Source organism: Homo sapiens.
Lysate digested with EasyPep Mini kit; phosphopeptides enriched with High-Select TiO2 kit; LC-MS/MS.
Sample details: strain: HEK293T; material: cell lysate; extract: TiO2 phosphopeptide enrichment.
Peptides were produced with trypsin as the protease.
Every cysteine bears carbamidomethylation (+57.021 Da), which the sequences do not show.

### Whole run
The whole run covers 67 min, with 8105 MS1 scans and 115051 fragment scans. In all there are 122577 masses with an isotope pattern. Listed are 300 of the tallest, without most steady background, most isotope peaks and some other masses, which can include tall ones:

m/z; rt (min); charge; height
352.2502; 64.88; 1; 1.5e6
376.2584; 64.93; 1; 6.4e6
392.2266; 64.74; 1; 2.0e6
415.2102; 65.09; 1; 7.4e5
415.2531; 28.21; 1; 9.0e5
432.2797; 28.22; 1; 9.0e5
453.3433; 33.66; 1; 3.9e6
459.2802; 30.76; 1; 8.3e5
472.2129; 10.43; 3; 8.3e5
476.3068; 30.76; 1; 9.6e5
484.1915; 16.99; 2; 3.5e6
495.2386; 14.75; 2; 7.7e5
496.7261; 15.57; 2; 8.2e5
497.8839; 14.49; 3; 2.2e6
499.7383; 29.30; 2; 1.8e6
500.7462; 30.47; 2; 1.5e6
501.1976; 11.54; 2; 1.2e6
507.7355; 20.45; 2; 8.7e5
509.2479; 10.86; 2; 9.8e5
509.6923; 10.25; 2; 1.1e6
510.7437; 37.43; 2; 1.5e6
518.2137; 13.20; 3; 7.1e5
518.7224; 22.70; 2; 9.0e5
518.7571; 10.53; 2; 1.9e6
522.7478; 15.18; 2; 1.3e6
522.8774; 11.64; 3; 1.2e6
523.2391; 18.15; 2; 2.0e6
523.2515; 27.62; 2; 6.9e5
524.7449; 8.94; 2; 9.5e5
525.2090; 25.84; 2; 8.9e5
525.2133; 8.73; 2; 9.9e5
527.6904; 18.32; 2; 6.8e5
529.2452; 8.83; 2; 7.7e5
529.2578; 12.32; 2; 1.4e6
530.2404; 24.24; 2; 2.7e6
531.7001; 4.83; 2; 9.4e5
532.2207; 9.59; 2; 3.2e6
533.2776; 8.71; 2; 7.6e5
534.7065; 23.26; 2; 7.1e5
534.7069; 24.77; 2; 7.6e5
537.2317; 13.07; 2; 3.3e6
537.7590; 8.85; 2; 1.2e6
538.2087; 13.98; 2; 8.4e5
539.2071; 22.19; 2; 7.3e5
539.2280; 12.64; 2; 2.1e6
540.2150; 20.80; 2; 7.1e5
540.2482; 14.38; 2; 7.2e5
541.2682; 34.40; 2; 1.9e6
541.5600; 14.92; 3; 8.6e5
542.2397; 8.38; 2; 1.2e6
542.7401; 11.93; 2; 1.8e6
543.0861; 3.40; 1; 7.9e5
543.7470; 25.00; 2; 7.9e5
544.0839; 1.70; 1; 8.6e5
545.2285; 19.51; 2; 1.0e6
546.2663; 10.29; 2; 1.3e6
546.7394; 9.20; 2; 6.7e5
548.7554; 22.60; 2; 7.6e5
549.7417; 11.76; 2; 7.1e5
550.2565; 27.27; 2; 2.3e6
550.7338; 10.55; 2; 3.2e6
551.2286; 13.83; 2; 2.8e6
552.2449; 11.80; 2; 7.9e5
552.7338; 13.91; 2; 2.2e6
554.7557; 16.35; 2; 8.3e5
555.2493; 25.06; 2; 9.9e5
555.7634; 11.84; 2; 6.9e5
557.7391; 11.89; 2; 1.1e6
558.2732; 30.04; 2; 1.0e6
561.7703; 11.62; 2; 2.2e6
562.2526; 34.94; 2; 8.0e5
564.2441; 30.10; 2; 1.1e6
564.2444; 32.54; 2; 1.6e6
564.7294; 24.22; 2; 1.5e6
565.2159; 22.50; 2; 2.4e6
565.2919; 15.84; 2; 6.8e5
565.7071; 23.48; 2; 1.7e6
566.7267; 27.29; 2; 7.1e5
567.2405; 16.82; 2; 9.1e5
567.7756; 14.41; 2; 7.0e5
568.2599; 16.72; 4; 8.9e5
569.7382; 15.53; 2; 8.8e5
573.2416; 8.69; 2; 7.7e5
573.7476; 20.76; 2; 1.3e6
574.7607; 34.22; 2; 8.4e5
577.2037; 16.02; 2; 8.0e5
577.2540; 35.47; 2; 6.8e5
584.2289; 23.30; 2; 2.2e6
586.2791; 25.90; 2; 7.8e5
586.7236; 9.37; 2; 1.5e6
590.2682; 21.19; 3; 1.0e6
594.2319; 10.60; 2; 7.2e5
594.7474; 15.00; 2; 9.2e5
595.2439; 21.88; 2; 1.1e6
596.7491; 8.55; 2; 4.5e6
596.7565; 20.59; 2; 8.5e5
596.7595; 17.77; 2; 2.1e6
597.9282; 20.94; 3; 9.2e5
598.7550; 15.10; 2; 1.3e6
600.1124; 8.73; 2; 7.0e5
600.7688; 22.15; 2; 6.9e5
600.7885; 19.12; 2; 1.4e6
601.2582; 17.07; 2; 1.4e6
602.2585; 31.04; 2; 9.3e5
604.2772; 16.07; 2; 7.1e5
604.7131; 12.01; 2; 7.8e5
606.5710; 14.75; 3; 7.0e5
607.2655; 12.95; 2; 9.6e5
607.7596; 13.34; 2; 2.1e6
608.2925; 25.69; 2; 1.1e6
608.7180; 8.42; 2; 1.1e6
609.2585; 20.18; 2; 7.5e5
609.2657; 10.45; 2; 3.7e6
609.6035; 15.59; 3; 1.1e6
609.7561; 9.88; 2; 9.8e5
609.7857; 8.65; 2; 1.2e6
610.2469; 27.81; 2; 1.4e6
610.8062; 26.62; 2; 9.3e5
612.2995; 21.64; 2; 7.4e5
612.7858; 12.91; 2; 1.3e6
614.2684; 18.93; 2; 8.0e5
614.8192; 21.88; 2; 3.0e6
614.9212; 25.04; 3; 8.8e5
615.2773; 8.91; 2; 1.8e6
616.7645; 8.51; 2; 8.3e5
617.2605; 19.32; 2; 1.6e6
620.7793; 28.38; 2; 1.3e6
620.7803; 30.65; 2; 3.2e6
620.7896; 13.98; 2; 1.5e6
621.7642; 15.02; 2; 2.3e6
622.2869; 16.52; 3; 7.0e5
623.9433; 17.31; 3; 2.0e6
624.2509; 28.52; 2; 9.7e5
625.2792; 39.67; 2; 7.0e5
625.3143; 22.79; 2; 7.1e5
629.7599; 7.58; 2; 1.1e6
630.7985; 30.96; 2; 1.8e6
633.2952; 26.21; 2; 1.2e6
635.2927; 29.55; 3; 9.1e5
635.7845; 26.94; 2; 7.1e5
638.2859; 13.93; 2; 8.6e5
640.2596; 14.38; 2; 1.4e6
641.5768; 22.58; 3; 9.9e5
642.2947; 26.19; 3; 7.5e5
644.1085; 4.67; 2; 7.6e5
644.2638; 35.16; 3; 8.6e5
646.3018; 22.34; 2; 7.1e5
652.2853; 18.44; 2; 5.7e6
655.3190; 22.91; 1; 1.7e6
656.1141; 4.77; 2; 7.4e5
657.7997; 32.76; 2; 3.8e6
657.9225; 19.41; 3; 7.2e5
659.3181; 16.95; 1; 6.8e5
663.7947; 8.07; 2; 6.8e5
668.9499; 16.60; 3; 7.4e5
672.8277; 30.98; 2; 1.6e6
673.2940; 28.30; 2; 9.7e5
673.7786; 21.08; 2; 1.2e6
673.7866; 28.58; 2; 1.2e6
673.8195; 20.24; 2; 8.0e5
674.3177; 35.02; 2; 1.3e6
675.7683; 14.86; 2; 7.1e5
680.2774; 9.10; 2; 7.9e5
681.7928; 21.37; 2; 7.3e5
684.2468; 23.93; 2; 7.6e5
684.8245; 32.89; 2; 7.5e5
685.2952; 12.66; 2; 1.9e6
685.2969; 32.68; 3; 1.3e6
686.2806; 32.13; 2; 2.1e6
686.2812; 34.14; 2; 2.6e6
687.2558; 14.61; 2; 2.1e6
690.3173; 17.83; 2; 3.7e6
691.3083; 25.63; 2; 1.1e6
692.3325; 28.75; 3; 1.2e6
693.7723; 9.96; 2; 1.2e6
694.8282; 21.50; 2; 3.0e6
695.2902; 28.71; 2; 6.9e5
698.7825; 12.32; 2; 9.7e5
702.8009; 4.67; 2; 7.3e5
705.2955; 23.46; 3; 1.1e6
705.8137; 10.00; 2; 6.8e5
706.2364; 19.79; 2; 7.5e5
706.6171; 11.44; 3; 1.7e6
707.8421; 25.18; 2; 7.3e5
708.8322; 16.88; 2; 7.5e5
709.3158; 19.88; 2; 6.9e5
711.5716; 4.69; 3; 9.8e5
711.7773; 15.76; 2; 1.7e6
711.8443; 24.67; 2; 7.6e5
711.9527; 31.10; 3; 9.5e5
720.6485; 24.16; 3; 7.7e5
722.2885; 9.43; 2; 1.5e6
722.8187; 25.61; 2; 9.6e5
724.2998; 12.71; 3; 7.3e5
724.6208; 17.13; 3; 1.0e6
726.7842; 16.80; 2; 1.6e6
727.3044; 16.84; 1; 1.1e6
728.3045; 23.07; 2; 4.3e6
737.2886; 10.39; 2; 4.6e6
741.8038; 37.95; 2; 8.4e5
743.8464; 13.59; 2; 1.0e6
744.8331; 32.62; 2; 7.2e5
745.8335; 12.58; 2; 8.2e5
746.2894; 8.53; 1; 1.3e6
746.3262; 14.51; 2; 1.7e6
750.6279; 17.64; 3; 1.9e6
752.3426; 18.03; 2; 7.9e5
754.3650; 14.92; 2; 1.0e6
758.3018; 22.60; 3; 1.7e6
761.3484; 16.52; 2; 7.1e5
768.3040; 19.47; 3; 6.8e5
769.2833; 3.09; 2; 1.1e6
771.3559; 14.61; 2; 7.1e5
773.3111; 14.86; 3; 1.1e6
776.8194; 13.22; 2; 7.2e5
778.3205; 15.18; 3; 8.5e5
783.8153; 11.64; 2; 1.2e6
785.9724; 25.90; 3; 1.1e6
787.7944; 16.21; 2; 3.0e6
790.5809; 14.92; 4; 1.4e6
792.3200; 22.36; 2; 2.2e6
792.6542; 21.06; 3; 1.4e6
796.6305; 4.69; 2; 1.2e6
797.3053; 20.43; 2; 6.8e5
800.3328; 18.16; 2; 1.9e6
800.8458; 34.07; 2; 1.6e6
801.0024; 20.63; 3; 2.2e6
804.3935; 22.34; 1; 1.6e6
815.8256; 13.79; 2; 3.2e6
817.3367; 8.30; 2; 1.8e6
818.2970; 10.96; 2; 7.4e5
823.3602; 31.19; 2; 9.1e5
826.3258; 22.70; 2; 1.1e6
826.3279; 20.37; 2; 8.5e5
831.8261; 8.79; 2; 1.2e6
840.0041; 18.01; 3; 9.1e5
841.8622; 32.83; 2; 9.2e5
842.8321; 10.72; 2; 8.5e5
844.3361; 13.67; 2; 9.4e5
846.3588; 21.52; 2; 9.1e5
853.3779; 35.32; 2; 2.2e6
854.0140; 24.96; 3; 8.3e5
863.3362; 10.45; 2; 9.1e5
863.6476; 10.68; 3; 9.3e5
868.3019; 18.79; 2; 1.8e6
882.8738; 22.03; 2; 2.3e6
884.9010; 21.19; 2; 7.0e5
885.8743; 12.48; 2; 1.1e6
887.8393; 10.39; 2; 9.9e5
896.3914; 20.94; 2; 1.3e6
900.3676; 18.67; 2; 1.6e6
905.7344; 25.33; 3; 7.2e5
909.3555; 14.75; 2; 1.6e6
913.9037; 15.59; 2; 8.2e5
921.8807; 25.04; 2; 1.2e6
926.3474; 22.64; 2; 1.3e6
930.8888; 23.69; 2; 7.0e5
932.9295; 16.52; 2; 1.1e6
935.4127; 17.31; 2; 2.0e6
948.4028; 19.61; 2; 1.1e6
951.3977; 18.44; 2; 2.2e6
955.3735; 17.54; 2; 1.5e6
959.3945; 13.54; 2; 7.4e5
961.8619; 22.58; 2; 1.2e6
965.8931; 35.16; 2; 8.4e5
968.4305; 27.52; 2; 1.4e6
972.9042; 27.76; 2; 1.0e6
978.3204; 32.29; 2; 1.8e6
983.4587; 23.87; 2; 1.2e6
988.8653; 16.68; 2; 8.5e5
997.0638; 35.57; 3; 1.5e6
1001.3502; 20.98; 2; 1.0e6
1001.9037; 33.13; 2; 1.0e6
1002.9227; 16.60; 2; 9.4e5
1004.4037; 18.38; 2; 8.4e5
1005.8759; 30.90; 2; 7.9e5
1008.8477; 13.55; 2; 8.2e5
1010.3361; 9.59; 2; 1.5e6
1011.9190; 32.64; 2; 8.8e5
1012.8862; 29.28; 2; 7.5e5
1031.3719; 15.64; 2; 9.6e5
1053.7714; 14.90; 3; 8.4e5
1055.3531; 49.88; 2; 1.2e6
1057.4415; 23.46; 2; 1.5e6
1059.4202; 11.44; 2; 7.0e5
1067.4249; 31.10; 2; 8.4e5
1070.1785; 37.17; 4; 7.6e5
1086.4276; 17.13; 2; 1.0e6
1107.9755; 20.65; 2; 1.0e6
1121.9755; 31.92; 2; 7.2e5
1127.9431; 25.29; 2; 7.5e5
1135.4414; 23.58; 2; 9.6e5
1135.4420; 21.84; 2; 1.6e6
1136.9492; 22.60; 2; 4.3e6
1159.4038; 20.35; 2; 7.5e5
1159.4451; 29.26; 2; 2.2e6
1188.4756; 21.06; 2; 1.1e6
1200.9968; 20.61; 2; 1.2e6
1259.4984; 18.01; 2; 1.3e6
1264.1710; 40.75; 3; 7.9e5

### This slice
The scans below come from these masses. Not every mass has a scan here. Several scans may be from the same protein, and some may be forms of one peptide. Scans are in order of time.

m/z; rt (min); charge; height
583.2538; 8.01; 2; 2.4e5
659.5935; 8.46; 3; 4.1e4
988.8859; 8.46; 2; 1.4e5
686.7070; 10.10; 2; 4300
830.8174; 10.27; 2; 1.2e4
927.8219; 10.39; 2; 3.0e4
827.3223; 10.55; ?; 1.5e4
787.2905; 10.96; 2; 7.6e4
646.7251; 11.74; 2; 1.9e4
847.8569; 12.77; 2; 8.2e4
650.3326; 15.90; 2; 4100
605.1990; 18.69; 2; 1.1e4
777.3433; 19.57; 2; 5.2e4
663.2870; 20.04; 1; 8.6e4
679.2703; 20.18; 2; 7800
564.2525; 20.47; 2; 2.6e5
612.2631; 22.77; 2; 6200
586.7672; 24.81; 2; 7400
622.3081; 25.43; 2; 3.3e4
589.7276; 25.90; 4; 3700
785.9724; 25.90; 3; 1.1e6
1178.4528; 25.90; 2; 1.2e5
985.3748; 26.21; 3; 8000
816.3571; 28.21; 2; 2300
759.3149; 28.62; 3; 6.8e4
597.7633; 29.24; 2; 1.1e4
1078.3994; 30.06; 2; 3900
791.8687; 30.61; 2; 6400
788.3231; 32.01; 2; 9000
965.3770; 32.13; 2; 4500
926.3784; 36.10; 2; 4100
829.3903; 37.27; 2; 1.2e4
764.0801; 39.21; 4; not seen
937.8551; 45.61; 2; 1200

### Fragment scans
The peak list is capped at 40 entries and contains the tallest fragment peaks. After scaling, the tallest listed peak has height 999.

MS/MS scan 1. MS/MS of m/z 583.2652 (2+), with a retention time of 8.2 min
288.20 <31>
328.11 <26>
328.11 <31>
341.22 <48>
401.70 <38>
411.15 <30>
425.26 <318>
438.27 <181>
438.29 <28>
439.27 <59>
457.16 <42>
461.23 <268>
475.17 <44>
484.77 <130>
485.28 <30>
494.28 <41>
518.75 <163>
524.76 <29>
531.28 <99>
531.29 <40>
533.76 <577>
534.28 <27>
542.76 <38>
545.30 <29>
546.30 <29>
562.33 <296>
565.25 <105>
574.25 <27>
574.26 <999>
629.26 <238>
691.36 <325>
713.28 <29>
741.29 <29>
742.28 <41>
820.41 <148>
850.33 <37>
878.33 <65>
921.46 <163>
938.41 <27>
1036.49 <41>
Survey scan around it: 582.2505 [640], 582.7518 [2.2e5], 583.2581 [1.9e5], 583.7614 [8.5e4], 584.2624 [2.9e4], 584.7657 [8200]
Suggested sequence: EDTEEHHLR, probability 0.99
From: Heterogeneous nuclear ribonucleoprotein A1 (HNRNPA1, P09651) (or a close relative)
Assigned peaks: 425.26 is y3; 562.33 is y4; 691.36 is y5; 820.41 is y6; 921.46 is y7; 461.23 is y7++; 1036.49 is y8; 518.75 is y8++; 475.17 is b4; 878.33 is b7; 545.30 is y4-NH3; 401.70 is y6-H2O++; 328.11 is b3-H2O; 457.16 is b4-H2O; 850.33 is a7; 574.26 is parent-H2O++

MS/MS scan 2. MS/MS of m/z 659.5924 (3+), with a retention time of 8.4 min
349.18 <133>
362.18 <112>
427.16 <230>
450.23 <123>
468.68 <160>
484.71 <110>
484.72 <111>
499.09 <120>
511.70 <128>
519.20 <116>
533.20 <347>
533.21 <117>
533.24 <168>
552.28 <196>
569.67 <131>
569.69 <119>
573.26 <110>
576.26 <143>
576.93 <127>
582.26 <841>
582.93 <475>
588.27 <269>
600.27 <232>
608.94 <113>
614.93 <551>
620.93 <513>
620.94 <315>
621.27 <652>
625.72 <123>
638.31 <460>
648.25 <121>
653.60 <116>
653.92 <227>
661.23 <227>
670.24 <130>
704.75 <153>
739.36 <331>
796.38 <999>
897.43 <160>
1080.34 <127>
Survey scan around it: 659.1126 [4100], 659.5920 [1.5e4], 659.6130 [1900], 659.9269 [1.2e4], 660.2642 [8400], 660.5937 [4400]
Suggested sequence: SRTGS(+79.97)ES(+79.97)SQTGTSTTSSR, probability 0.25; S(+79.97)RTGSES(+79.97)SQTGTSTTSSR, probability 0.20; SRTGS(+79.97)ESS(+79.97)QTGTSTTSSR, probability 0.10; S(+79.97)RTGSESS(+79.97)QTGTSTTSSR, probability 0.10
Localization is not certain.
From: Eukaryotic translation initiation factor 4B (EIF4B, P23588), if the peptide is right
Assigned peaks (first sequence): 349.18 is y3; 450.23 is y4; 638.31 is y6; 739.36 is y7; 796.38 is y8; 897.43 is y9; 1080.34 is b9; 670.24 is b12++; 600.27 is b6-H3PO4; 661.23 is b12-H2O++; 704.75 is b13-H2O++; 653.60 is parent-H2O+++; 653.92 is parent-NH3+++

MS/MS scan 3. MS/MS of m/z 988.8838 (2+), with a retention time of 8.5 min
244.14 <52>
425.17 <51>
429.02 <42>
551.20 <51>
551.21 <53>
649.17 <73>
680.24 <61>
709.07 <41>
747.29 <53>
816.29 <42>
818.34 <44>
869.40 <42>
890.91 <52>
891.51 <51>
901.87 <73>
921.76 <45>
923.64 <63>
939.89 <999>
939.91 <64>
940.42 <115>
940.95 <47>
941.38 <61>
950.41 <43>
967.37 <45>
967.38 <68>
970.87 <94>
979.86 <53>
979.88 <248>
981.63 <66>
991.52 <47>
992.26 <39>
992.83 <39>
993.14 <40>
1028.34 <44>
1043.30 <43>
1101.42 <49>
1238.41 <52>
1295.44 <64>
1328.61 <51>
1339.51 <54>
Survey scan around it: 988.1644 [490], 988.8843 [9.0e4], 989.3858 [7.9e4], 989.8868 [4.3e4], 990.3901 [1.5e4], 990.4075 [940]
Suggested sequence: SRT(+79.97)GS(+79.97)ESSQTGTSTTSSR, probability 0.25; S(+79.97)RTGS(+79.97)ESSQTGTSTTSSR, probability 0.10
Localization is not certain.
From: Eukaryotic translation initiation factor 4B (EIF4B, P23588), if the peptide is right
Assigned peaks (first sequence): 1328.61 is y13; 244.14 is b2; 649.17 is b5; 1238.41 is b11; 818.34 is y16-H3PO4++; 551.20 is b5-H3PO4; 680.24 is b6-H3PO4; 939.89 is parent-H3PO4++; 979.88 is parent-H2O++

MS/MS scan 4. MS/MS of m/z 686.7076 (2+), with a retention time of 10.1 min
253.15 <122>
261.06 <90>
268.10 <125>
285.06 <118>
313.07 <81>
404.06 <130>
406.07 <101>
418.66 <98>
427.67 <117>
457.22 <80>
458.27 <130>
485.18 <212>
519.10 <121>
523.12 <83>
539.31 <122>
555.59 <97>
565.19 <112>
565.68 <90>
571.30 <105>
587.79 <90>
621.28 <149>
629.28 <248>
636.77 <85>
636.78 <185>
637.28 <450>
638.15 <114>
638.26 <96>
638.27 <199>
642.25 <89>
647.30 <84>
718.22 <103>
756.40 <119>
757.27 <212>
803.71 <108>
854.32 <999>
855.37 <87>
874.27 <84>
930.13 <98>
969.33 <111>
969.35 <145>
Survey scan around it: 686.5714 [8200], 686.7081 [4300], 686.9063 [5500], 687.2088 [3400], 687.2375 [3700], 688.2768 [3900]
Suggested sequence: Y(+79.97)CDPDSY(+79.97)HR, probability 0.99
From: Splicing factor U2AF 65 kDa subunit (U2AF2, P26368)
Assigned peaks: 642.25 is y4; 757.27 is y5; 854.32 is y6; 427.67 is y6++; 969.35 is y7; 485.18 is y7++; 565.19 is y8++; 404.06 is b2; 519.10 is b3; 418.66 is y6-H2O++

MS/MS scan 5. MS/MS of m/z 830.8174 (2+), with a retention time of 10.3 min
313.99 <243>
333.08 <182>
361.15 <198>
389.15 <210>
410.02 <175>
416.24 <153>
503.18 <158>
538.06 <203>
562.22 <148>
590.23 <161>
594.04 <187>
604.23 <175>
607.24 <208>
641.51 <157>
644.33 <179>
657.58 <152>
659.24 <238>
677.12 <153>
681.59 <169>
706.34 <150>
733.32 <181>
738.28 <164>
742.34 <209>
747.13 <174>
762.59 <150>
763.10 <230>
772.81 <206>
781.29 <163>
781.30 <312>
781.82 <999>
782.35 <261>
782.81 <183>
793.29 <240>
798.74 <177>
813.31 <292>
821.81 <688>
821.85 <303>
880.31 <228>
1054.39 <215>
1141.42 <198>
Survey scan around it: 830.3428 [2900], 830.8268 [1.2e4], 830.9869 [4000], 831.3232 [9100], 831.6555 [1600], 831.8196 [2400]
Suggested sequence: QGGYGGSSSSSSY(+79.97)GSGR, probability 0.30; QGGYGGSSSSSSYGS(+79.97)GR, probability 0.10; QGGYGGSSSSSS(+79.97)YGSGR, probability 0.05
Localization is not certain.
From: Heterogeneous nuclear ribonucleoprotein A1 (HNRNPA1, P09651) (or a close relative), if the peptide is right
Assigned peaks (first sequence): 793.29 is y7; 880.31 is y8; 1054.39 is y10; 1141.42 is y11; 738.28 is y15++; 607.24 is b7; 781.30 is b9; 503.18 is b6-NH3; 590.23 is b7-NH3; 781.82 is parent-H3PO4++; 821.81 is parent-H2O++

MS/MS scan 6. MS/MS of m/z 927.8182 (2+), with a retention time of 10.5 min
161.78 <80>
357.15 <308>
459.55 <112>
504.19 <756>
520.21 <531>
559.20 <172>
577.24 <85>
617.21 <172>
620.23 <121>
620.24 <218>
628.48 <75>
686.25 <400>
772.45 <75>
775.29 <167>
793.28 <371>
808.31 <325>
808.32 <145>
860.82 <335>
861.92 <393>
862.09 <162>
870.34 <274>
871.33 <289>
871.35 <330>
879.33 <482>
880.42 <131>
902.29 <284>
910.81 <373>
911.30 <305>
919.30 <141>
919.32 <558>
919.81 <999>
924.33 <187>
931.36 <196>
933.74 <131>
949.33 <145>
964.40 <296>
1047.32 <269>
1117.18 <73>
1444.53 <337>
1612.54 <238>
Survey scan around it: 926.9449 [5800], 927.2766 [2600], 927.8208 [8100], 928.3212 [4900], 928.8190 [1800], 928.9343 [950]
Suggested sequence: NQGGYGGSSSS(+79.97)SSY(+79.97)GSGR, probability 0.20; NQGGYGGSSSSSSY(+79.97)GS(+79.97)GR, probability 0.10; NQGGYGGSSS(+79.97)SSSY(+79.97)GSGR, probability 0.10; NQGGYGGSSSSSS(+79.97)Y(+79.97)GSGR, probability 0.10
Localization is not certain.
From: Heterogeneous nuclear ribonucleoprotein A1 (HNRNPA1, P09651) (or a close relative), if the peptide is right
Assigned peaks (first sequence): 793.28 is y7; 1047.32 is y9; 1612.54 is y16; 357.15 is b4; 520.21 is b5; 577.24 is b6; 808.32 is b9; 775.29 is y7-H2O; 949.33 is y9-H3PO4; 919.30 is parent-NH3++

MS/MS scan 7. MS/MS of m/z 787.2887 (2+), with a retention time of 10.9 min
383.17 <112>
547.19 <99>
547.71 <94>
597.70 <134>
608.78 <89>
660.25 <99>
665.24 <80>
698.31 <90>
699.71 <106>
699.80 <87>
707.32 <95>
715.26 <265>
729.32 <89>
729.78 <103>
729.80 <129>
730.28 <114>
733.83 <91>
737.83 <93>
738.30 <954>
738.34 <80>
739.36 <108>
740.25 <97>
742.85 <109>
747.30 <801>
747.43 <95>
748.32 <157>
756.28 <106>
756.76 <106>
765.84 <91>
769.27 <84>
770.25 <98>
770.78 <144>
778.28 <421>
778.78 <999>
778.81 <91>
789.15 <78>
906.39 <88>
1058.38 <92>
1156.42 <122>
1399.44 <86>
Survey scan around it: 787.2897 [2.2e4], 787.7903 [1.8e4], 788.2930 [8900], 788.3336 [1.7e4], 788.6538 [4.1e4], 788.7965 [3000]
Suggested sequence: SGTHNMY(+79.97)REY(+79.97)R, probability 0.95
From: Large ribosomal subunit protein eL20 (RPL18A, Q02543)
Assigned peaks: 547.19 is y3; 715.26 is y9++; 383.17 is b4; 1156.42 is b9; 1399.44 is b10; 738.30 is parent-H3PO4++; 778.28 is parent-H2O++; 778.78 is parent-NH3++

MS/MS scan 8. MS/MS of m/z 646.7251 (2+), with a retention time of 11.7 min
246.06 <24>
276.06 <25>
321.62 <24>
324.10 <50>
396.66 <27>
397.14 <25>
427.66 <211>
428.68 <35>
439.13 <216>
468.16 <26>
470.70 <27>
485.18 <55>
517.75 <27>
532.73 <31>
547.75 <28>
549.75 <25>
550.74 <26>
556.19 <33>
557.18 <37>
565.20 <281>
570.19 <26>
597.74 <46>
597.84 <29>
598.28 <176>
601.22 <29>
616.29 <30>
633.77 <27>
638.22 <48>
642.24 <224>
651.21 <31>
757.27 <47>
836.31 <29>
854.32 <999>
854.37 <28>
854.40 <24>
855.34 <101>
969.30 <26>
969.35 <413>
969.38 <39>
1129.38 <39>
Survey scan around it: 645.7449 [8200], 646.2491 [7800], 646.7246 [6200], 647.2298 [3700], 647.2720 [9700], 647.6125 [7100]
Compared with scan 4, the neutral mass is about 79.96 Da lighter. Shared peaks include scan 4's y4, y5, y6, y6++, y7, y7++ and y8++. Shifted by that mass: scan 4's b2 to 324.10, b3 to 439.13.
Suggested sequence: YCDPDSY(+79.97)HR, probability 0.99
From: Splicing factor U2AF 65 kDa subunit (U2AF2, P26368)
Assigned peaks: 642.24 is y4; 321.62 is y4++; 757.27 is y5; 854.32 is y6; 427.66 is y6++; 969.35 is y7; 485.18 is y7++; 1129.38 is y8; 565.20 is y8++; 324.10 is b2; 439.13 is b3; 651.21 is b5; 836.31 is y6-H2O; 556.19 is y8-H2O++; 597.74 is parent-H3PO4++; 638.22 is parent-NH3++

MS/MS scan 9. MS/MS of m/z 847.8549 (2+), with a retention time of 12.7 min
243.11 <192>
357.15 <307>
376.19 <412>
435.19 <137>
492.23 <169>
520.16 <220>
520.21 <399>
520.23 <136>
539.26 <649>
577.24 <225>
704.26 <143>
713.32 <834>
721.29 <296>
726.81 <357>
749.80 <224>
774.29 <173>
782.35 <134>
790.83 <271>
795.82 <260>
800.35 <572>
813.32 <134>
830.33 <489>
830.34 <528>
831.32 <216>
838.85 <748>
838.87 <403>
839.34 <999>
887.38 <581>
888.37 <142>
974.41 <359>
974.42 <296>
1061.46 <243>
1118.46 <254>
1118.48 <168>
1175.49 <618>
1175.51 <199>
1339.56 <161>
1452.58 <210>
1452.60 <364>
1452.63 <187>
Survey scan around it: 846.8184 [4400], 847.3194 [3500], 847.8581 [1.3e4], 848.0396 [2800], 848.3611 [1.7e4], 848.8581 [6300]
Suggested sequence: NQGGYGGSSSSSSYGSGR, probability 0.99
From: Heterogeneous nuclear ribonucleoprotein A1 (HNRNPA1, P09651) (or a close relative)
Assigned peaks: 376.19 is y4; 539.26 is y5; 713.32 is y7; 800.35 is y8; 887.38 is y9; 974.42 is y10; 1118.46 is y12; 1175.49 is y13; 1452.60 is y16; 726.81 is y16++; 790.83 is y17++; 243.11 is b2; 357.15 is b4; 520.21 is b5; 577.24 is b6; 721.29 is b8; 435.19 is y9-H2O++; 704.26 is b8-NH3; 838.85 is parent-H2O++; 839.34 is parent-NH3++

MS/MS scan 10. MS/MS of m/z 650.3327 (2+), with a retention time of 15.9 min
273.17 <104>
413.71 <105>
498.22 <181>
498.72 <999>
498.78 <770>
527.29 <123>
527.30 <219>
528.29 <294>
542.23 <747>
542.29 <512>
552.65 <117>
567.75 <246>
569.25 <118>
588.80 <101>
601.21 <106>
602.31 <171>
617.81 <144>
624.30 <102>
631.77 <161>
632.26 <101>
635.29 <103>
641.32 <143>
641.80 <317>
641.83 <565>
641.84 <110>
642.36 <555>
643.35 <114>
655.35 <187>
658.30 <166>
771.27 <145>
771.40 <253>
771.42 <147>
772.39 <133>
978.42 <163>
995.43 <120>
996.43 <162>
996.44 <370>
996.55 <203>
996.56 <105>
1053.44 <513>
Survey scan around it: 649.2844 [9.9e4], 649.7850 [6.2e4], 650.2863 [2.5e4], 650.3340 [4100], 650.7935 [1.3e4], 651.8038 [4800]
Suggested sequence: SESPKEPEQLR, probability 0.90
From: Heterogeneous nuclear ribonucleoprotein A1 (HNRNPA1, P09651) (or a close relative)
Assigned peaks: 642.36 is y5; 771.40 is y6; 996.55 is y8; 498.78 is y8++; 542.29 is y9++; 658.30 is b6; 527.30 is y4-H2O; 995.43 is b9-NH3; 498.22 is b9-NH3++; 641.32 is parent-H2O++; 641.83 is parent-NH3++

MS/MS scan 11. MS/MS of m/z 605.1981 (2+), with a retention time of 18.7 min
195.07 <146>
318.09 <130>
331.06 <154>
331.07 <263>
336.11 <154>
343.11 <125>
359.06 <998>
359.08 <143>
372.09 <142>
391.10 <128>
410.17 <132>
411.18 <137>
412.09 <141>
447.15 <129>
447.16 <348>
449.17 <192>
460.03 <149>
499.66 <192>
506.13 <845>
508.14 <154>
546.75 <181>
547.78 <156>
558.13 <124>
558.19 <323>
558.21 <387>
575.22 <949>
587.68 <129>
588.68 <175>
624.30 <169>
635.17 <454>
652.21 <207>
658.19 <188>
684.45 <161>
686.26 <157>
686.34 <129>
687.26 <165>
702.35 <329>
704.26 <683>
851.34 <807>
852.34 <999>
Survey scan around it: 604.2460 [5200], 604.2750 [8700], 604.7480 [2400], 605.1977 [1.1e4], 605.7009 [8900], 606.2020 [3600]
Suggested sequence: DY(+79.97)FEQY(+79.97)GK, probability 0.99
From: Heterogeneous nuclear ribonucleoprotein A1 (HNRNPA1, P09651) (or a close relative)
Assigned peaks: 447.16 is y3; 575.22 is y4; 704.26 is y5; 851.34 is y6; 359.06 is b2; 506.13 is b3; 635.17 is b4; 558.19 is y4-NH3; 686.26 is y5-H2O; 331.07 is a2; 372.09 is int QY(+79.97)

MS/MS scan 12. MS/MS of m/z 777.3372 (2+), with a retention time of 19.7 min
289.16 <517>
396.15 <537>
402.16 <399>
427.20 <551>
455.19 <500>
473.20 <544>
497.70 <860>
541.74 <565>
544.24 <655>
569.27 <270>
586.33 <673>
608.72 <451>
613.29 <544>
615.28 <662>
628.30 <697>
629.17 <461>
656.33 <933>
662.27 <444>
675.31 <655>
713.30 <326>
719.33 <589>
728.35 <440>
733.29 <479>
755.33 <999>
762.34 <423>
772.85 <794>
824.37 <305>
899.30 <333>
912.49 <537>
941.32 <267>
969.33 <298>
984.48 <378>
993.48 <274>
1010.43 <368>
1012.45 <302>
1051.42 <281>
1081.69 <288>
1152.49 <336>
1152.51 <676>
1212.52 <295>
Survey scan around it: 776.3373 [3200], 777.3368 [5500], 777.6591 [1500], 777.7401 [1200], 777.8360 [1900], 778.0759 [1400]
Suggested sequence: SGDAAAAADAS(+79.97)PSLNR, probability 0.99
From: Erythroid differentiation-related factor 1 (EDRF1, Q3B7T1)
Assigned peaks: 289.16 is y2; 586.33 is y5; 824.37 is y7; 1010.43 is y9; 1152.51 is y11; 402.16 is b5; 473.20 is b6; 544.24 is b7; 615.28 is b8; 656.33 is y14-H3PO4++; 455.19 is b6-H2O; 728.35 is parent-H3PO4++

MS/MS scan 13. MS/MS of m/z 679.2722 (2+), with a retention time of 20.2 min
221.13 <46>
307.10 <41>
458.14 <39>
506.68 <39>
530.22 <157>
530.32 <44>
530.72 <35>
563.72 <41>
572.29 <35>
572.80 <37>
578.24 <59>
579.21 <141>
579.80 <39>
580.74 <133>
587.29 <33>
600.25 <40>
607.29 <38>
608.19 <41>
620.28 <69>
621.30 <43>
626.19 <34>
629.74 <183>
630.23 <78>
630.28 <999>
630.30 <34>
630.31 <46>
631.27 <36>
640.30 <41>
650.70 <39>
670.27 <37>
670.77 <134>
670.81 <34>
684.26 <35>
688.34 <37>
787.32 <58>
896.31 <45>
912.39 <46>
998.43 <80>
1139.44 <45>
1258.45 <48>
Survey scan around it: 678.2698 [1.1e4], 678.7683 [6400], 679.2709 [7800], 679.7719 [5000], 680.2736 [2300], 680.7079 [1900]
Suggested sequence: VTFDDHDS(+79.97)VDK, probability 0.99
From: Heterogeneous nuclear ribonucleoprotein A1 (HNRNPA1, P09651) (or a close relative)
Assigned peaks: 579.21 is y9++; 1258.45 is y10; 629.74 is y10++; 578.24 is b5; 912.39 is y8-H3PO4; 530.22 is y9-H3PO4++; 580.74 is y10-H3PO4++; 998.43 is b9-H3PO4; 630.28 is parent-H3PO4++; 670.27 is parent-H2O++

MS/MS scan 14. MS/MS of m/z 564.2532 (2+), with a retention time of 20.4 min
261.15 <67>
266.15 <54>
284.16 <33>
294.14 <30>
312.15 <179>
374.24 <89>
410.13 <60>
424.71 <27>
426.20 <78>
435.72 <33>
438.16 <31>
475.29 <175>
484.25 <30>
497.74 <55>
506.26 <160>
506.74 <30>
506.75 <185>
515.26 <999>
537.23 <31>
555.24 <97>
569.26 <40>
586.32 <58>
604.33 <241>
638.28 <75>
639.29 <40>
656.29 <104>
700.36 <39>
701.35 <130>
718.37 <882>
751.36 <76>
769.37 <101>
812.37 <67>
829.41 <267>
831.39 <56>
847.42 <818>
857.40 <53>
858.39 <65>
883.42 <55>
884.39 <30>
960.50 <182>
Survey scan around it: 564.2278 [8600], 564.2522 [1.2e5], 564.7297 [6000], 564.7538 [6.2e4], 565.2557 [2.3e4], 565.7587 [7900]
Suggested sequence: S(+79.97)LENETLNK, probability 0.99
From: Eukaryotic translation initiation factor 4B (EIF4B, P23588)
Assigned peaks: 261.15 is y2; 374.24 is y3; 475.29 is y4; 604.33 is y5; 718.37 is y6; 847.42 is y7; 960.50 is y8; 410.13 is b3; 586.32 is y5-H2O; 700.36 is y6-H2O; 701.35 is y6-NH3; 829.41 is y7-H2O; 312.15 is b3-H3PO4; 426.20 is b4-H3PO4; 656.29 is b6-H3PO4; 769.37 is b7-H3PO4; 883.42 is b8-H3PO4; 515.26 is parent-H3PO4++; 555.24 is parent-H2O++

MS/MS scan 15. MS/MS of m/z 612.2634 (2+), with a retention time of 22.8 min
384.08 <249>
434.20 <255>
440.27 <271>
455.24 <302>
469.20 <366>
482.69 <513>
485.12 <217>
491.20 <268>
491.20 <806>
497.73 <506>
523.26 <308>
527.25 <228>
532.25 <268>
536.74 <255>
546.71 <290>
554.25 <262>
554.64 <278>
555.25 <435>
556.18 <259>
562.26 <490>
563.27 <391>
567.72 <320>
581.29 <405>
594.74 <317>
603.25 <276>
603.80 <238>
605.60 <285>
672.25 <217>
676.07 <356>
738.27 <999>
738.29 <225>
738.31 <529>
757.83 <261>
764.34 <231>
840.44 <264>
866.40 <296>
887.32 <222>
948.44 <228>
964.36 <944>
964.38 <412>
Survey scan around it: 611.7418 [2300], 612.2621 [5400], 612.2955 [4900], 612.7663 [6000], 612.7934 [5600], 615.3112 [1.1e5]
Suggested sequence: SES(+79.97)PKEPEQL, probability 0.30; S(+79.97)ESPKEPEQL, probability 0.05
Localization is not certain.
From: Heterogeneous nuclear ribonucleoprotein A1 (HNRNPA1, P09651) (or a close relative), if the peptide is right
Assigned peaks (first sequence): 840.44 is y7; 384.08 is b3; 738.27 is b6; 964.36 is b8; 482.69 is b8++; 546.71 is b9++; 455.24 is y8-H3PO4++; 866.40 is b8-H3PO4; 497.73 is b9-H3PO4++; 563.27 is parent-H3PO4++; 603.25 is parent-H2O++; 581.29 is int PKEPE

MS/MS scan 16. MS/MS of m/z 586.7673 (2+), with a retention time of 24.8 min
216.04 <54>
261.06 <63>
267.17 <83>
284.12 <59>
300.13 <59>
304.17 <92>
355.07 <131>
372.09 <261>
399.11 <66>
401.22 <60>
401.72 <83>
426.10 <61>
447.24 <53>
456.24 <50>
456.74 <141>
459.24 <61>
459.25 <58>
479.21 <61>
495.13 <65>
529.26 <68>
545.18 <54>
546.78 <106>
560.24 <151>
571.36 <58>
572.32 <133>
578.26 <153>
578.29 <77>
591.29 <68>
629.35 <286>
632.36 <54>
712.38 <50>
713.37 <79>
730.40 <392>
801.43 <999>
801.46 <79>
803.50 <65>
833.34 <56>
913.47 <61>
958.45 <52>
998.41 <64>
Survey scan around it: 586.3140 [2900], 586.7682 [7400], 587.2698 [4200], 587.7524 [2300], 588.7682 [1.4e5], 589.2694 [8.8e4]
Suggested sequence: Y(+79.97)QATGLHFR, probability 0.99
From: Ras GTPase-activating-like protein IQGAP3 (IQGAP3, Q86VI3)
Assigned peaks: 459.25 is y3; 572.32 is y4; 629.35 is y5; 730.40 is y6; 801.43 is y7; 401.22 is y7++; 372.09 is b2; 998.41 is b8; 304.17 is y2-H2O; 712.38 is y6-H2O; 713.37 is y6-NH3; 456.24 is y8-H2O++; 456.74 is y8-NH3++; 355.07 is b2-NH3; 426.10 is b3-NH3; 833.34 is b7-H2O; 216.04 is a1

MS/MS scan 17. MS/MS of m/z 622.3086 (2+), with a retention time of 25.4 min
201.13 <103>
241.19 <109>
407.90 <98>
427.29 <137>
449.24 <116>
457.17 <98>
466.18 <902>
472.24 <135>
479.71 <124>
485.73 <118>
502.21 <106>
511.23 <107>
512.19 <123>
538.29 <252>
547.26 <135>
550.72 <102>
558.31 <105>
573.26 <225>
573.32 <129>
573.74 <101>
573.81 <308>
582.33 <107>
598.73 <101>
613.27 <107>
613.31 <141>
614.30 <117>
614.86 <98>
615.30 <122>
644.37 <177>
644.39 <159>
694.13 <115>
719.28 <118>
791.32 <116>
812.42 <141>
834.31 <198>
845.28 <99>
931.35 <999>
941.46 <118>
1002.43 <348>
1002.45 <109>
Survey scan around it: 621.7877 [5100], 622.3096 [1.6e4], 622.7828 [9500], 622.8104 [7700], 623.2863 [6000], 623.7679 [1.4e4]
Suggested sequence: KIY(+79.97)DVEQLR, probability 0.90
From: Ras GTPase-activating-like protein IQGAP3 (IQGAP3, Q86VI3)
Assigned peaks: 644.37 is y5; 1002.43 is y7; 573.32 is parent-H3PO4++; 613.31 is parent-H2O++

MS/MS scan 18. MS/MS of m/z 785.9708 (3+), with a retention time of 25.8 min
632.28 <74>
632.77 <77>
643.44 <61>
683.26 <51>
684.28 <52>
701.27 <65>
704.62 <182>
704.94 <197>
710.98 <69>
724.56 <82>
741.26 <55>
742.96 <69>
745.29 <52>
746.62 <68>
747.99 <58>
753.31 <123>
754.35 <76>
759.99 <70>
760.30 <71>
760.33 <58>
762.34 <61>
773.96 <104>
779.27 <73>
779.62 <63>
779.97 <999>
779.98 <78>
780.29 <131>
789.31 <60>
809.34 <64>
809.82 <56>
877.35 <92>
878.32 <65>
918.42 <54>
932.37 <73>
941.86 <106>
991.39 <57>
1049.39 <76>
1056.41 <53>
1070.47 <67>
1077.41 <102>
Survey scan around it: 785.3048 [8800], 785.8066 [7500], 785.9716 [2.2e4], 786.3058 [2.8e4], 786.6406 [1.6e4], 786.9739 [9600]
Suggested sequence: EDTEEHHLRDY(+79.97)FEQY(+79.97)GK, probability 0.90
From: Heterogeneous nuclear ribonucleoprotein A1 (HNRNPA1, P09651) (or a close relative)
Assigned peaks: 1056.41 is y15++; 741.26 is b6; 878.32 is b7; 932.37 is y13-H2O++; 753.31 is parent-H3PO4+++; 779.97 is parent-H2O+++; 780.29 is parent-NH3+++

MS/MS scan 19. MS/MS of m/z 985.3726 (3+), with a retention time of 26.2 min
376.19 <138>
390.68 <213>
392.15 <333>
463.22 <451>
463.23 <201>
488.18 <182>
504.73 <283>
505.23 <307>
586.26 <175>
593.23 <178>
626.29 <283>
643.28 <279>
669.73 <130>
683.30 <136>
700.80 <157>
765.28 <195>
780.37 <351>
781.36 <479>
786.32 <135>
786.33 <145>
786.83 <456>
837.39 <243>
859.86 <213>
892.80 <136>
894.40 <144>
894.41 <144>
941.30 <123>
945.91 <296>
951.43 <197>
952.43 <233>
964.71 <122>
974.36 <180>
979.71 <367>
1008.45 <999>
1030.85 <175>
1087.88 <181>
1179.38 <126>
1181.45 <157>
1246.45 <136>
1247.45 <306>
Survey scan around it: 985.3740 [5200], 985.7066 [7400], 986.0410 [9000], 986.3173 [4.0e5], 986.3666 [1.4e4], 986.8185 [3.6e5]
Suggested sequence: GGGGYGGSGDGY(+79.97)NGFGNDGGYGGGGPGYSGGSR, probability 0.95
From: Heterogeneous nuclear ribonucleoprotein A1 (HNRNPA1, P09651)
Assigned peaks: 376.19 is y4; 463.23 is y5; 626.29 is y6; 683.30 is y7; 780.37 is y8; 390.68 is y8++; 837.39 is y9; 894.41 is y10; 951.43 is y11; 1008.45 is y12; 504.73 is y12++; 586.26 is y13++; 643.28 is y15++; 700.80 is y16++; 786.32 is y18++; 859.86 is y19++; 1181.45 is y25++; 392.15 is b5; 593.23 is b8; 765.28 is b10; 1179.38 is b13; 488.18 is b7-H2O; 979.71 is parent-NH3+++; 505.23 is y12++ iso1; 952.43 is y11 iso1

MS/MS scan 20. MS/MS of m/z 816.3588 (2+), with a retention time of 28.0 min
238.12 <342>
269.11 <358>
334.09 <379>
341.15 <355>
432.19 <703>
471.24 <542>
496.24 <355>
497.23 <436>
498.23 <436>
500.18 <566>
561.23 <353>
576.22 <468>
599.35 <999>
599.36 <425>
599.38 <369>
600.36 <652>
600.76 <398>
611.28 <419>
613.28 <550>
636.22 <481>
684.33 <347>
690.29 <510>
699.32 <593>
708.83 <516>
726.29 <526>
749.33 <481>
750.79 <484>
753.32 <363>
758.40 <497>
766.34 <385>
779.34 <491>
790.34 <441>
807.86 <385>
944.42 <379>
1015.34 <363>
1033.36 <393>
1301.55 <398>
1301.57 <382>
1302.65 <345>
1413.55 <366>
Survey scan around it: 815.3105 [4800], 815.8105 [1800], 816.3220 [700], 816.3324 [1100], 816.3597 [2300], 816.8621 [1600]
Suggested sequence: GCLTEQTY(+79.97)PEVVR, probability 0.90
From: Serine/threonine-protein phosphatase 2A 56 kDa regulatory subunit epsilon isoform (PPP2R5E, Q16537)
Assigned peaks: 599.35 is y5; 600.76 is y9++; 1301.57 is y10; 432.19 is b4; 561.23 is b5; 790.34 is b7; 1033.36 is b8; 699.32 is y11-NH3++; 779.34 is y12-NH3++; 1015.34 is b8-H2O

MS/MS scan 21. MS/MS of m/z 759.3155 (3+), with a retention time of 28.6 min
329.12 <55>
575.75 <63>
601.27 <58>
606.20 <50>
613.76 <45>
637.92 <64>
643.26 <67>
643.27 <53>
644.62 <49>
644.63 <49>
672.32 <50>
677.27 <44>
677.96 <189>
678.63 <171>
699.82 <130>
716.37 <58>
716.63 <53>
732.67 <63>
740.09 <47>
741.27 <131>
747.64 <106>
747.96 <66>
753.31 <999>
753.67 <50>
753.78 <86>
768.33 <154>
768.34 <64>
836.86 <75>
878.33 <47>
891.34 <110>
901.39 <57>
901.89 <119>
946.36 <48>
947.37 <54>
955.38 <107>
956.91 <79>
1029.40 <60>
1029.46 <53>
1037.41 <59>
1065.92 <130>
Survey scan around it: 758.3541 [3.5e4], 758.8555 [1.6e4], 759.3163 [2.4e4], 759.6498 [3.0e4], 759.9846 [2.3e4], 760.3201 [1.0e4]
Suggested sequence: EDTEEHHLRDY(+79.97)FEQYGK, probability 0.85
From: Heterogeneous nuclear ribonucleoprotein A1 (HNRNPA1, P09651) (or a close relative)
Assigned peaks: 643.26 is y9++; 699.82 is y10++; 768.33 is y11++; 836.86 is y12++; 901.39 is y13++; 741.27 is b6; 878.33 is b7; 891.34 is b13++; 955.38 is b14++; 956.91 is y14-H2O++; 946.36 is b14-H2O++; 753.31 is parent-H2O+++; 901.89 is y13++ iso1

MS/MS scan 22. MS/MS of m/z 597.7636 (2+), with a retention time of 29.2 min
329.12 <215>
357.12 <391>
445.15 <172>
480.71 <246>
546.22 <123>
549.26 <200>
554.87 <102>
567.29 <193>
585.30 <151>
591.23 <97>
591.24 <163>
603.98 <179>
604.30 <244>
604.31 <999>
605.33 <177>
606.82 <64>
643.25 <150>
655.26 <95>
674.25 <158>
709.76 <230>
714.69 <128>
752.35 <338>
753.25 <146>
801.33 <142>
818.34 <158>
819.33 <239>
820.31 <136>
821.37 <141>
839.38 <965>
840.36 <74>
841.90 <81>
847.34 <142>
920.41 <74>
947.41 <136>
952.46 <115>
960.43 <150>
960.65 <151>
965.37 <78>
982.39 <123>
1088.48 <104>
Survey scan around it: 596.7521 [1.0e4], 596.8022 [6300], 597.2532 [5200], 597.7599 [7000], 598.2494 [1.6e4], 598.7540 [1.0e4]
Suggested sequence: SFLY(+79.97)PGSSTR, probability 0.85
From: Denticleless protein homolog (DTL, Q9NZJ0)
Assigned peaks: 604.31 is y6; 847.34 is y7; 960.43 is y8; 480.71 is y8++; 591.23 is b4

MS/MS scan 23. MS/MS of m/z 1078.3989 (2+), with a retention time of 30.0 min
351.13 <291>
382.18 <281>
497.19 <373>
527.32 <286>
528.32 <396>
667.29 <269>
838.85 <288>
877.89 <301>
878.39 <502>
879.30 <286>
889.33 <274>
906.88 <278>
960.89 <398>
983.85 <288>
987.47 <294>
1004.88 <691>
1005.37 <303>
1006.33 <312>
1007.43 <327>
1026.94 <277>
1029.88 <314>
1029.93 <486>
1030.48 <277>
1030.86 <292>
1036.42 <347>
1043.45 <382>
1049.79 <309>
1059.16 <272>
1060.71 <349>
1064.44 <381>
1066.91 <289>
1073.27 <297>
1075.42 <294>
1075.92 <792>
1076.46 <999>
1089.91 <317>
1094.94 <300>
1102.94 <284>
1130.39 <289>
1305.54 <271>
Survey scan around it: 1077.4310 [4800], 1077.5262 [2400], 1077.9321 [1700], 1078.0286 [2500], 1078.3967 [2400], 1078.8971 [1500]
Suggested sequence: YAALS(+79.97)VDGEDENEGEDYAE, probability 0.55; YAALSVDGEDENEGEDY(+79.97)AE, probability 0.05
Localization is not certain.
From: Eukaryotic translation initiation factor 4B (EIF4B, P23588), if the peptide is right
Assigned peaks (first sequence): 497.19 is y4; 667.29 is b6-H2O

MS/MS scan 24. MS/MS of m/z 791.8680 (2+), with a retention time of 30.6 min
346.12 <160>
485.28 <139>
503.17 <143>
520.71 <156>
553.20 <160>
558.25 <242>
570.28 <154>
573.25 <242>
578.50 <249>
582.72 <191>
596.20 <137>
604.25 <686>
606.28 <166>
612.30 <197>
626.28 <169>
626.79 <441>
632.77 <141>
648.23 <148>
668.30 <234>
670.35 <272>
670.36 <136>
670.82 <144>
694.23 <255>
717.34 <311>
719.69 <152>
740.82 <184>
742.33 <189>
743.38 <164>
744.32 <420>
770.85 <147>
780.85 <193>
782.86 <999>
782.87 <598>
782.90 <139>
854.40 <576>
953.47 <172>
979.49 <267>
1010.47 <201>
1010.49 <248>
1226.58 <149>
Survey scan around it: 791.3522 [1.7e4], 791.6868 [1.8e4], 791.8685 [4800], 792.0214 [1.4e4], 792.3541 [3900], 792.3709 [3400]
Suggested sequence: EDISQGVHISVY(+79.97)R, probability 0.90
From: U4/U6 small nuclear ribonucleoprotein Prp3 (PRPF3, O43395)
Assigned peaks: 604.25 is y4; 717.34 is y5; 854.40 is y6; 953.47 is y7; 1010.49 is y8; 979.49 is b9; 782.86 is parent-H2O++

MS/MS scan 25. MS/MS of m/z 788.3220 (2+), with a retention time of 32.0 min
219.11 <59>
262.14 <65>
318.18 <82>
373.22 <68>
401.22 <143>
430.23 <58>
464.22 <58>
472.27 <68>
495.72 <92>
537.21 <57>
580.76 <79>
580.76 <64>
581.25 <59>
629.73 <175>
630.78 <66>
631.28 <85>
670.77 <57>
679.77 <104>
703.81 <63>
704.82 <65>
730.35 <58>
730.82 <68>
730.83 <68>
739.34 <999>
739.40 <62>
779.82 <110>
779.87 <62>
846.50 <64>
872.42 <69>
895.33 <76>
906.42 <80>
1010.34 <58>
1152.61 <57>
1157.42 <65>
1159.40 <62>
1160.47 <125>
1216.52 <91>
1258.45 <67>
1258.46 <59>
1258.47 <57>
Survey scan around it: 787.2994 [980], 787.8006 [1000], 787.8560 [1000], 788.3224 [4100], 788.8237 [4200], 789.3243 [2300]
Suggested sequence: AFVTFDDHDS(+79.97)VDK, probability 0.99
From: Heterogeneous nuclear ribonucleoprotein A1 (HNRNPA1, P09651) (or a close relative)
Assigned peaks: 262.14 is y2; 895.33 is y7; 1010.34 is y8; 1157.42 is y9; 1258.46 is y10; 629.73 is y10++; 318.18 is b3; 430.23 is y4-H3PO4; 1160.47 is y10-H3PO4; 580.76 is y10-H3PO4++; 670.77 is y11-NH3++; 703.81 is y12-H3PO4++; 401.22 is b4-H2O; 1216.52 is b11-H3PO4; 739.34 is parent-H3PO4++; 779.82 is parent-NH3++

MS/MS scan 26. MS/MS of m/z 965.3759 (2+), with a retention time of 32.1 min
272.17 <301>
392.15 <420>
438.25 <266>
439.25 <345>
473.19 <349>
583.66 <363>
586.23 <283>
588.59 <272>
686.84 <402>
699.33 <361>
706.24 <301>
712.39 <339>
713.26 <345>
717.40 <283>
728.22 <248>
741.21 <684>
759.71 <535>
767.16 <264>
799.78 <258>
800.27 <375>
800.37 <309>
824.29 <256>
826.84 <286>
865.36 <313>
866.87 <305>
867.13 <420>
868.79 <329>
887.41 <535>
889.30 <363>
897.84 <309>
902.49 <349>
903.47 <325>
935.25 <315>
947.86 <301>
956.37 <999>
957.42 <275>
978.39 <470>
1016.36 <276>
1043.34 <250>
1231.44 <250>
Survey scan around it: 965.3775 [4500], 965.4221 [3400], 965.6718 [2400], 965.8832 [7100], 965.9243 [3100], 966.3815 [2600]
Suggested sequence: YDFEDDEESTIY(+79.97)APR, probability 0.90
From: F-box only protein 38 (FBXO38, Q6PIJ6)
Assigned peaks: 272.17 is y2; 586.23 is y4; 699.33 is y5; 800.37 is y6; 887.41 is y7; 1043.34 is b8; 1231.44 is b10; 956.37 is parent-H2O++; 392.15 is int DFE

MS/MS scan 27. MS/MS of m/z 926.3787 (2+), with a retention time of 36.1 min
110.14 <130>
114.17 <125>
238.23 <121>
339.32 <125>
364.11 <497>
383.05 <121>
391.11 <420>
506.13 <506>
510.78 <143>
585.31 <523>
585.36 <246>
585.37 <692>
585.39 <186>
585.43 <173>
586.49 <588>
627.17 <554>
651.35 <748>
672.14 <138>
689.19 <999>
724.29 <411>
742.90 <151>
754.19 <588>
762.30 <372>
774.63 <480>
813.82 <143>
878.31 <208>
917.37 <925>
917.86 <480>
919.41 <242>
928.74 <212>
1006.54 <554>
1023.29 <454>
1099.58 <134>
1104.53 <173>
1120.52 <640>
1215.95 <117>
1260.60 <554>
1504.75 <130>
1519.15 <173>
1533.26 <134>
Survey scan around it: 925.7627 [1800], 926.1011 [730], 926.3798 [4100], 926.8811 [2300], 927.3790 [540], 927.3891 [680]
Suggested sequence: Y(+79.97)FDSCNGDLDPEIVK, probability 0.90
From: Cyclin-dependent kinase 5 (CDK5, Q00535)
Assigned peaks: 585.36 is y5; 1099.58 is y10; 391.11 is b2; 506.13 is b3; 917.37 is parent-H2O++; 917.86 is parent-NH3++

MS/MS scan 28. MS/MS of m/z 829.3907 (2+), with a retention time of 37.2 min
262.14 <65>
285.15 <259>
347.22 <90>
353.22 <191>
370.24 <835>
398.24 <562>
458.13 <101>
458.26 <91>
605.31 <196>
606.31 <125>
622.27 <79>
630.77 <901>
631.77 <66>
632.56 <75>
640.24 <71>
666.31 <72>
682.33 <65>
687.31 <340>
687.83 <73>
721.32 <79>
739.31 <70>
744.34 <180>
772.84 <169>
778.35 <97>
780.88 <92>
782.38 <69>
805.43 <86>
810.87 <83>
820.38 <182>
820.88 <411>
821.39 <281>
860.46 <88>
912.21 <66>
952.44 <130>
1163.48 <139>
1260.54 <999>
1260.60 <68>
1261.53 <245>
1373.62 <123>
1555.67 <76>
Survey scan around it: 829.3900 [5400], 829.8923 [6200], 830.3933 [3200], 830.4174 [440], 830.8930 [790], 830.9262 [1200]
Suggested sequence: LGNLPY(+79.97)DVTEESIK, probability 0.99
From: Eukaryotic translation initiation factor 4B (EIF4B, P23588)
Assigned peaks: 347.22 is y3; 605.31 is y5; 805.43 is y7; 1163.48 is y9; 1260.54 is y10; 630.77 is y10++; 1373.62 is y11; 687.31 is y11++; 744.34 is y12++; 772.84 is y13++; 285.15 is b3; 398.24 is b4; 458.26 is y4-H2O; 370.24 is a4; 820.38 is parent-H2O++; 820.88 is parent-NH3++

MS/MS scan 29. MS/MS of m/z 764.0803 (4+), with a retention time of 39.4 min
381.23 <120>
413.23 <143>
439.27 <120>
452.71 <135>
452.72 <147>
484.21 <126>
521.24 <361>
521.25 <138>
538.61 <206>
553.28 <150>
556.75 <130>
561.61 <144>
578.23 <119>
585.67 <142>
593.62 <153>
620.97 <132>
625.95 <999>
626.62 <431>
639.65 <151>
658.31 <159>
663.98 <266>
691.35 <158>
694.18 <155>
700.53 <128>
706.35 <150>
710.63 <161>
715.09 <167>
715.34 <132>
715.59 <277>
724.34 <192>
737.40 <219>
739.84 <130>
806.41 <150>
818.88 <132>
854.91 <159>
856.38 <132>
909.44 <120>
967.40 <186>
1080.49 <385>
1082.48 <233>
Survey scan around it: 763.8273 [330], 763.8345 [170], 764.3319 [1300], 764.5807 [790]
Suggested sequence: unknown

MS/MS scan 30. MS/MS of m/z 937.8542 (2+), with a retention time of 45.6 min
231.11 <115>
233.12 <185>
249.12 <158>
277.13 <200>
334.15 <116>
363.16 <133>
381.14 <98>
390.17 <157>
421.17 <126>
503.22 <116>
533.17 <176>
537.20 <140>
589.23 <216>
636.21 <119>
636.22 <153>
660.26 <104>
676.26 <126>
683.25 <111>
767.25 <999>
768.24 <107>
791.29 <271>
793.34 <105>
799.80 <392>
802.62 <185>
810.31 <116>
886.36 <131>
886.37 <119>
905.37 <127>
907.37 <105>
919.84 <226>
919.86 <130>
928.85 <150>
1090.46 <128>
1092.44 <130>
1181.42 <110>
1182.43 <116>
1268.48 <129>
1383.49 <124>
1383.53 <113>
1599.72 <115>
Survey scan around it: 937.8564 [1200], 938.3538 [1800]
Suggested sequence: EFGSADSDLWMDY(+79.97)MK, probability 0.99
From: U3 small nucleolar RNA-associated protein 6 homolog (UTP6, Q9NYH9)
Assigned peaks: 636.21 is y4; 767.25 is y5; 1181.42 is y8; 1268.48 is y9; 1383.49 is y10; 799.80 is y13++; 421.17 is b4; 683.25 is y10-H2O++; 589.23 is b6-H2O; 676.26 is b7-H2O; 791.29 is b8-H2O; 1090.46 is b10-H2O; 928.85 is parent-H2O++; 363.16 is int FGSA; 1182.43 is y8 iso1

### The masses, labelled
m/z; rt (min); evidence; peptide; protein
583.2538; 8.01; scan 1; EDTEEHHLR; HNRNPA1 (or a close relative)
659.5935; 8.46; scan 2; SRTGS(+79.97)ES(+79.97)SQTGTSTTSSR (only a guess); EIF4B, if the peptide is right
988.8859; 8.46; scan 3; SRT(+79.97)GS(+79.97)ESSQTGTSTTSSR (only a guess); EIF4B, if the peptide is right
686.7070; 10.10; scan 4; Y(+79.97)CDPDSY(+79.97)HR; U2AF2
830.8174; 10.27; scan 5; QGGYGGSSSSSSY(+79.97)GSGR (only a guess); HNRNPA1 (or a close relative), if the peptide is right
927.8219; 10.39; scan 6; NQGGYGGSSSS(+79.97)SSY(+79.97)GSGR (only a guess); HNRNPA1 (or a close relative), if the peptide is right
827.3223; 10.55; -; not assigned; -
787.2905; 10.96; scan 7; SGTHNMY(+79.97)REY(+79.97)R; RPL18A
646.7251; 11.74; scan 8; YCDPDSY(+79.97)HR; U2AF2
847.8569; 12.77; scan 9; NQGGYGGSSSSSSYGSGR; HNRNPA1 (or a close relative)
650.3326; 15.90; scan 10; SESPKEPEQLR; HNRNPA1 (or a close relative)
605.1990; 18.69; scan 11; DY(+79.97)FEQY(+79.97)GK; HNRNPA1 (or a close relative)
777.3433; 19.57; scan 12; SGDAAAAADAS(+79.97)PSLNR; EDRF1
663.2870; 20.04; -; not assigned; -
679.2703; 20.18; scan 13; VTFDDHDS(+79.97)VDK; HNRNPA1 (or a close relative)
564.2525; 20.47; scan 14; S(+79.97)LENETLNK; EIF4B
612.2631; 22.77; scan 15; SES(+79.97)PKEPEQL (only a guess); HNRNPA1 (or a close relative), if the peptide is right
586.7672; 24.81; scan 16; Y(+79.97)QATGLHFR; IQGAP3
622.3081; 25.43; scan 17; KIY(+79.97)DVEQLR; IQGAP3
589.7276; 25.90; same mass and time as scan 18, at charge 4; EDTEEHHLRDY(+79.97)FEQY(+79.97)GK; HNRNPA1 (or a close relative)
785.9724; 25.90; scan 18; EDTEEHHLRDY(+79.97)FEQY(+79.97)GK; HNRNPA1 (or a close relative)
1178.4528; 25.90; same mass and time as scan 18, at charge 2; EDTEEHHLRDY(+79.97)FEQY(+79.97)GK; HNRNPA1 (or a close relative)
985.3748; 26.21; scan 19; GGGGYGGSGDGY(+79.97)NGFGNDGGYGGGGPGYSGGSR; HNRNPA1
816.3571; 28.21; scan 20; GCLTEQTY(+79.97)PEVVR; PPP2R5E
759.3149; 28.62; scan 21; EDTEEHHLRDY(+79.97)FEQYGK; HNRNPA1 (or a close relative)
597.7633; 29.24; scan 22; SFLY(+79.97)PGSSTR; DTL
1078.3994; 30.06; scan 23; YAALS(+79.97)VDGEDENEGEDYAE (uncertain); EIF4B, if the peptide is right
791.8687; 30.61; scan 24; EDISQGVHISVY(+79.97)R; PRPF3
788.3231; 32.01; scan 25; AFVTFDDHDS(+79.97)VDK; HNRNPA1 (or a close relative)
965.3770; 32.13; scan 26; YDFEDDEESTIY(+79.97)APR; FBXO38
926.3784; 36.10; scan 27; Y(+79.97)FDSCNGDLDPEIVK; CDK5
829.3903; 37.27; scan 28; LGNLPY(+79.97)DVTEESIK; EIF4B
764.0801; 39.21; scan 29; not assigned; -
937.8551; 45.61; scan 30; EFGSADSDLWMDY(+79.97)MK; UTP6

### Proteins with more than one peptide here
- Scans 1, 9, 10, 11, 13, 18, 19, 21 and 25: 8 peptides of Heterogeneous nuclear ribonucleoprotein A1 (HNRNPA1, P09651). These scans cover residues 4-14, 114-130, 149-161, 233-265 and 353-370 of its 372 residues. 7 of the peptides could also come from a close relative. Scans 5, 6 and 15 may belong here too.
- Scans 14 and 28: 2 peptides of Eukaryotic translation initiation factor 4B (EIF4B, P23588). These scans cover residues 100-113 and 445-453 of its 611 residues. Scans 2, 3 and 23 may belong here too.
- Scans 16 and 17: 2 peptides of Ras GTPase-activating-like protein IQGAP3 (IQGAP3, Q86VI3). These scans cover residues 84-101 of its 1631 residues.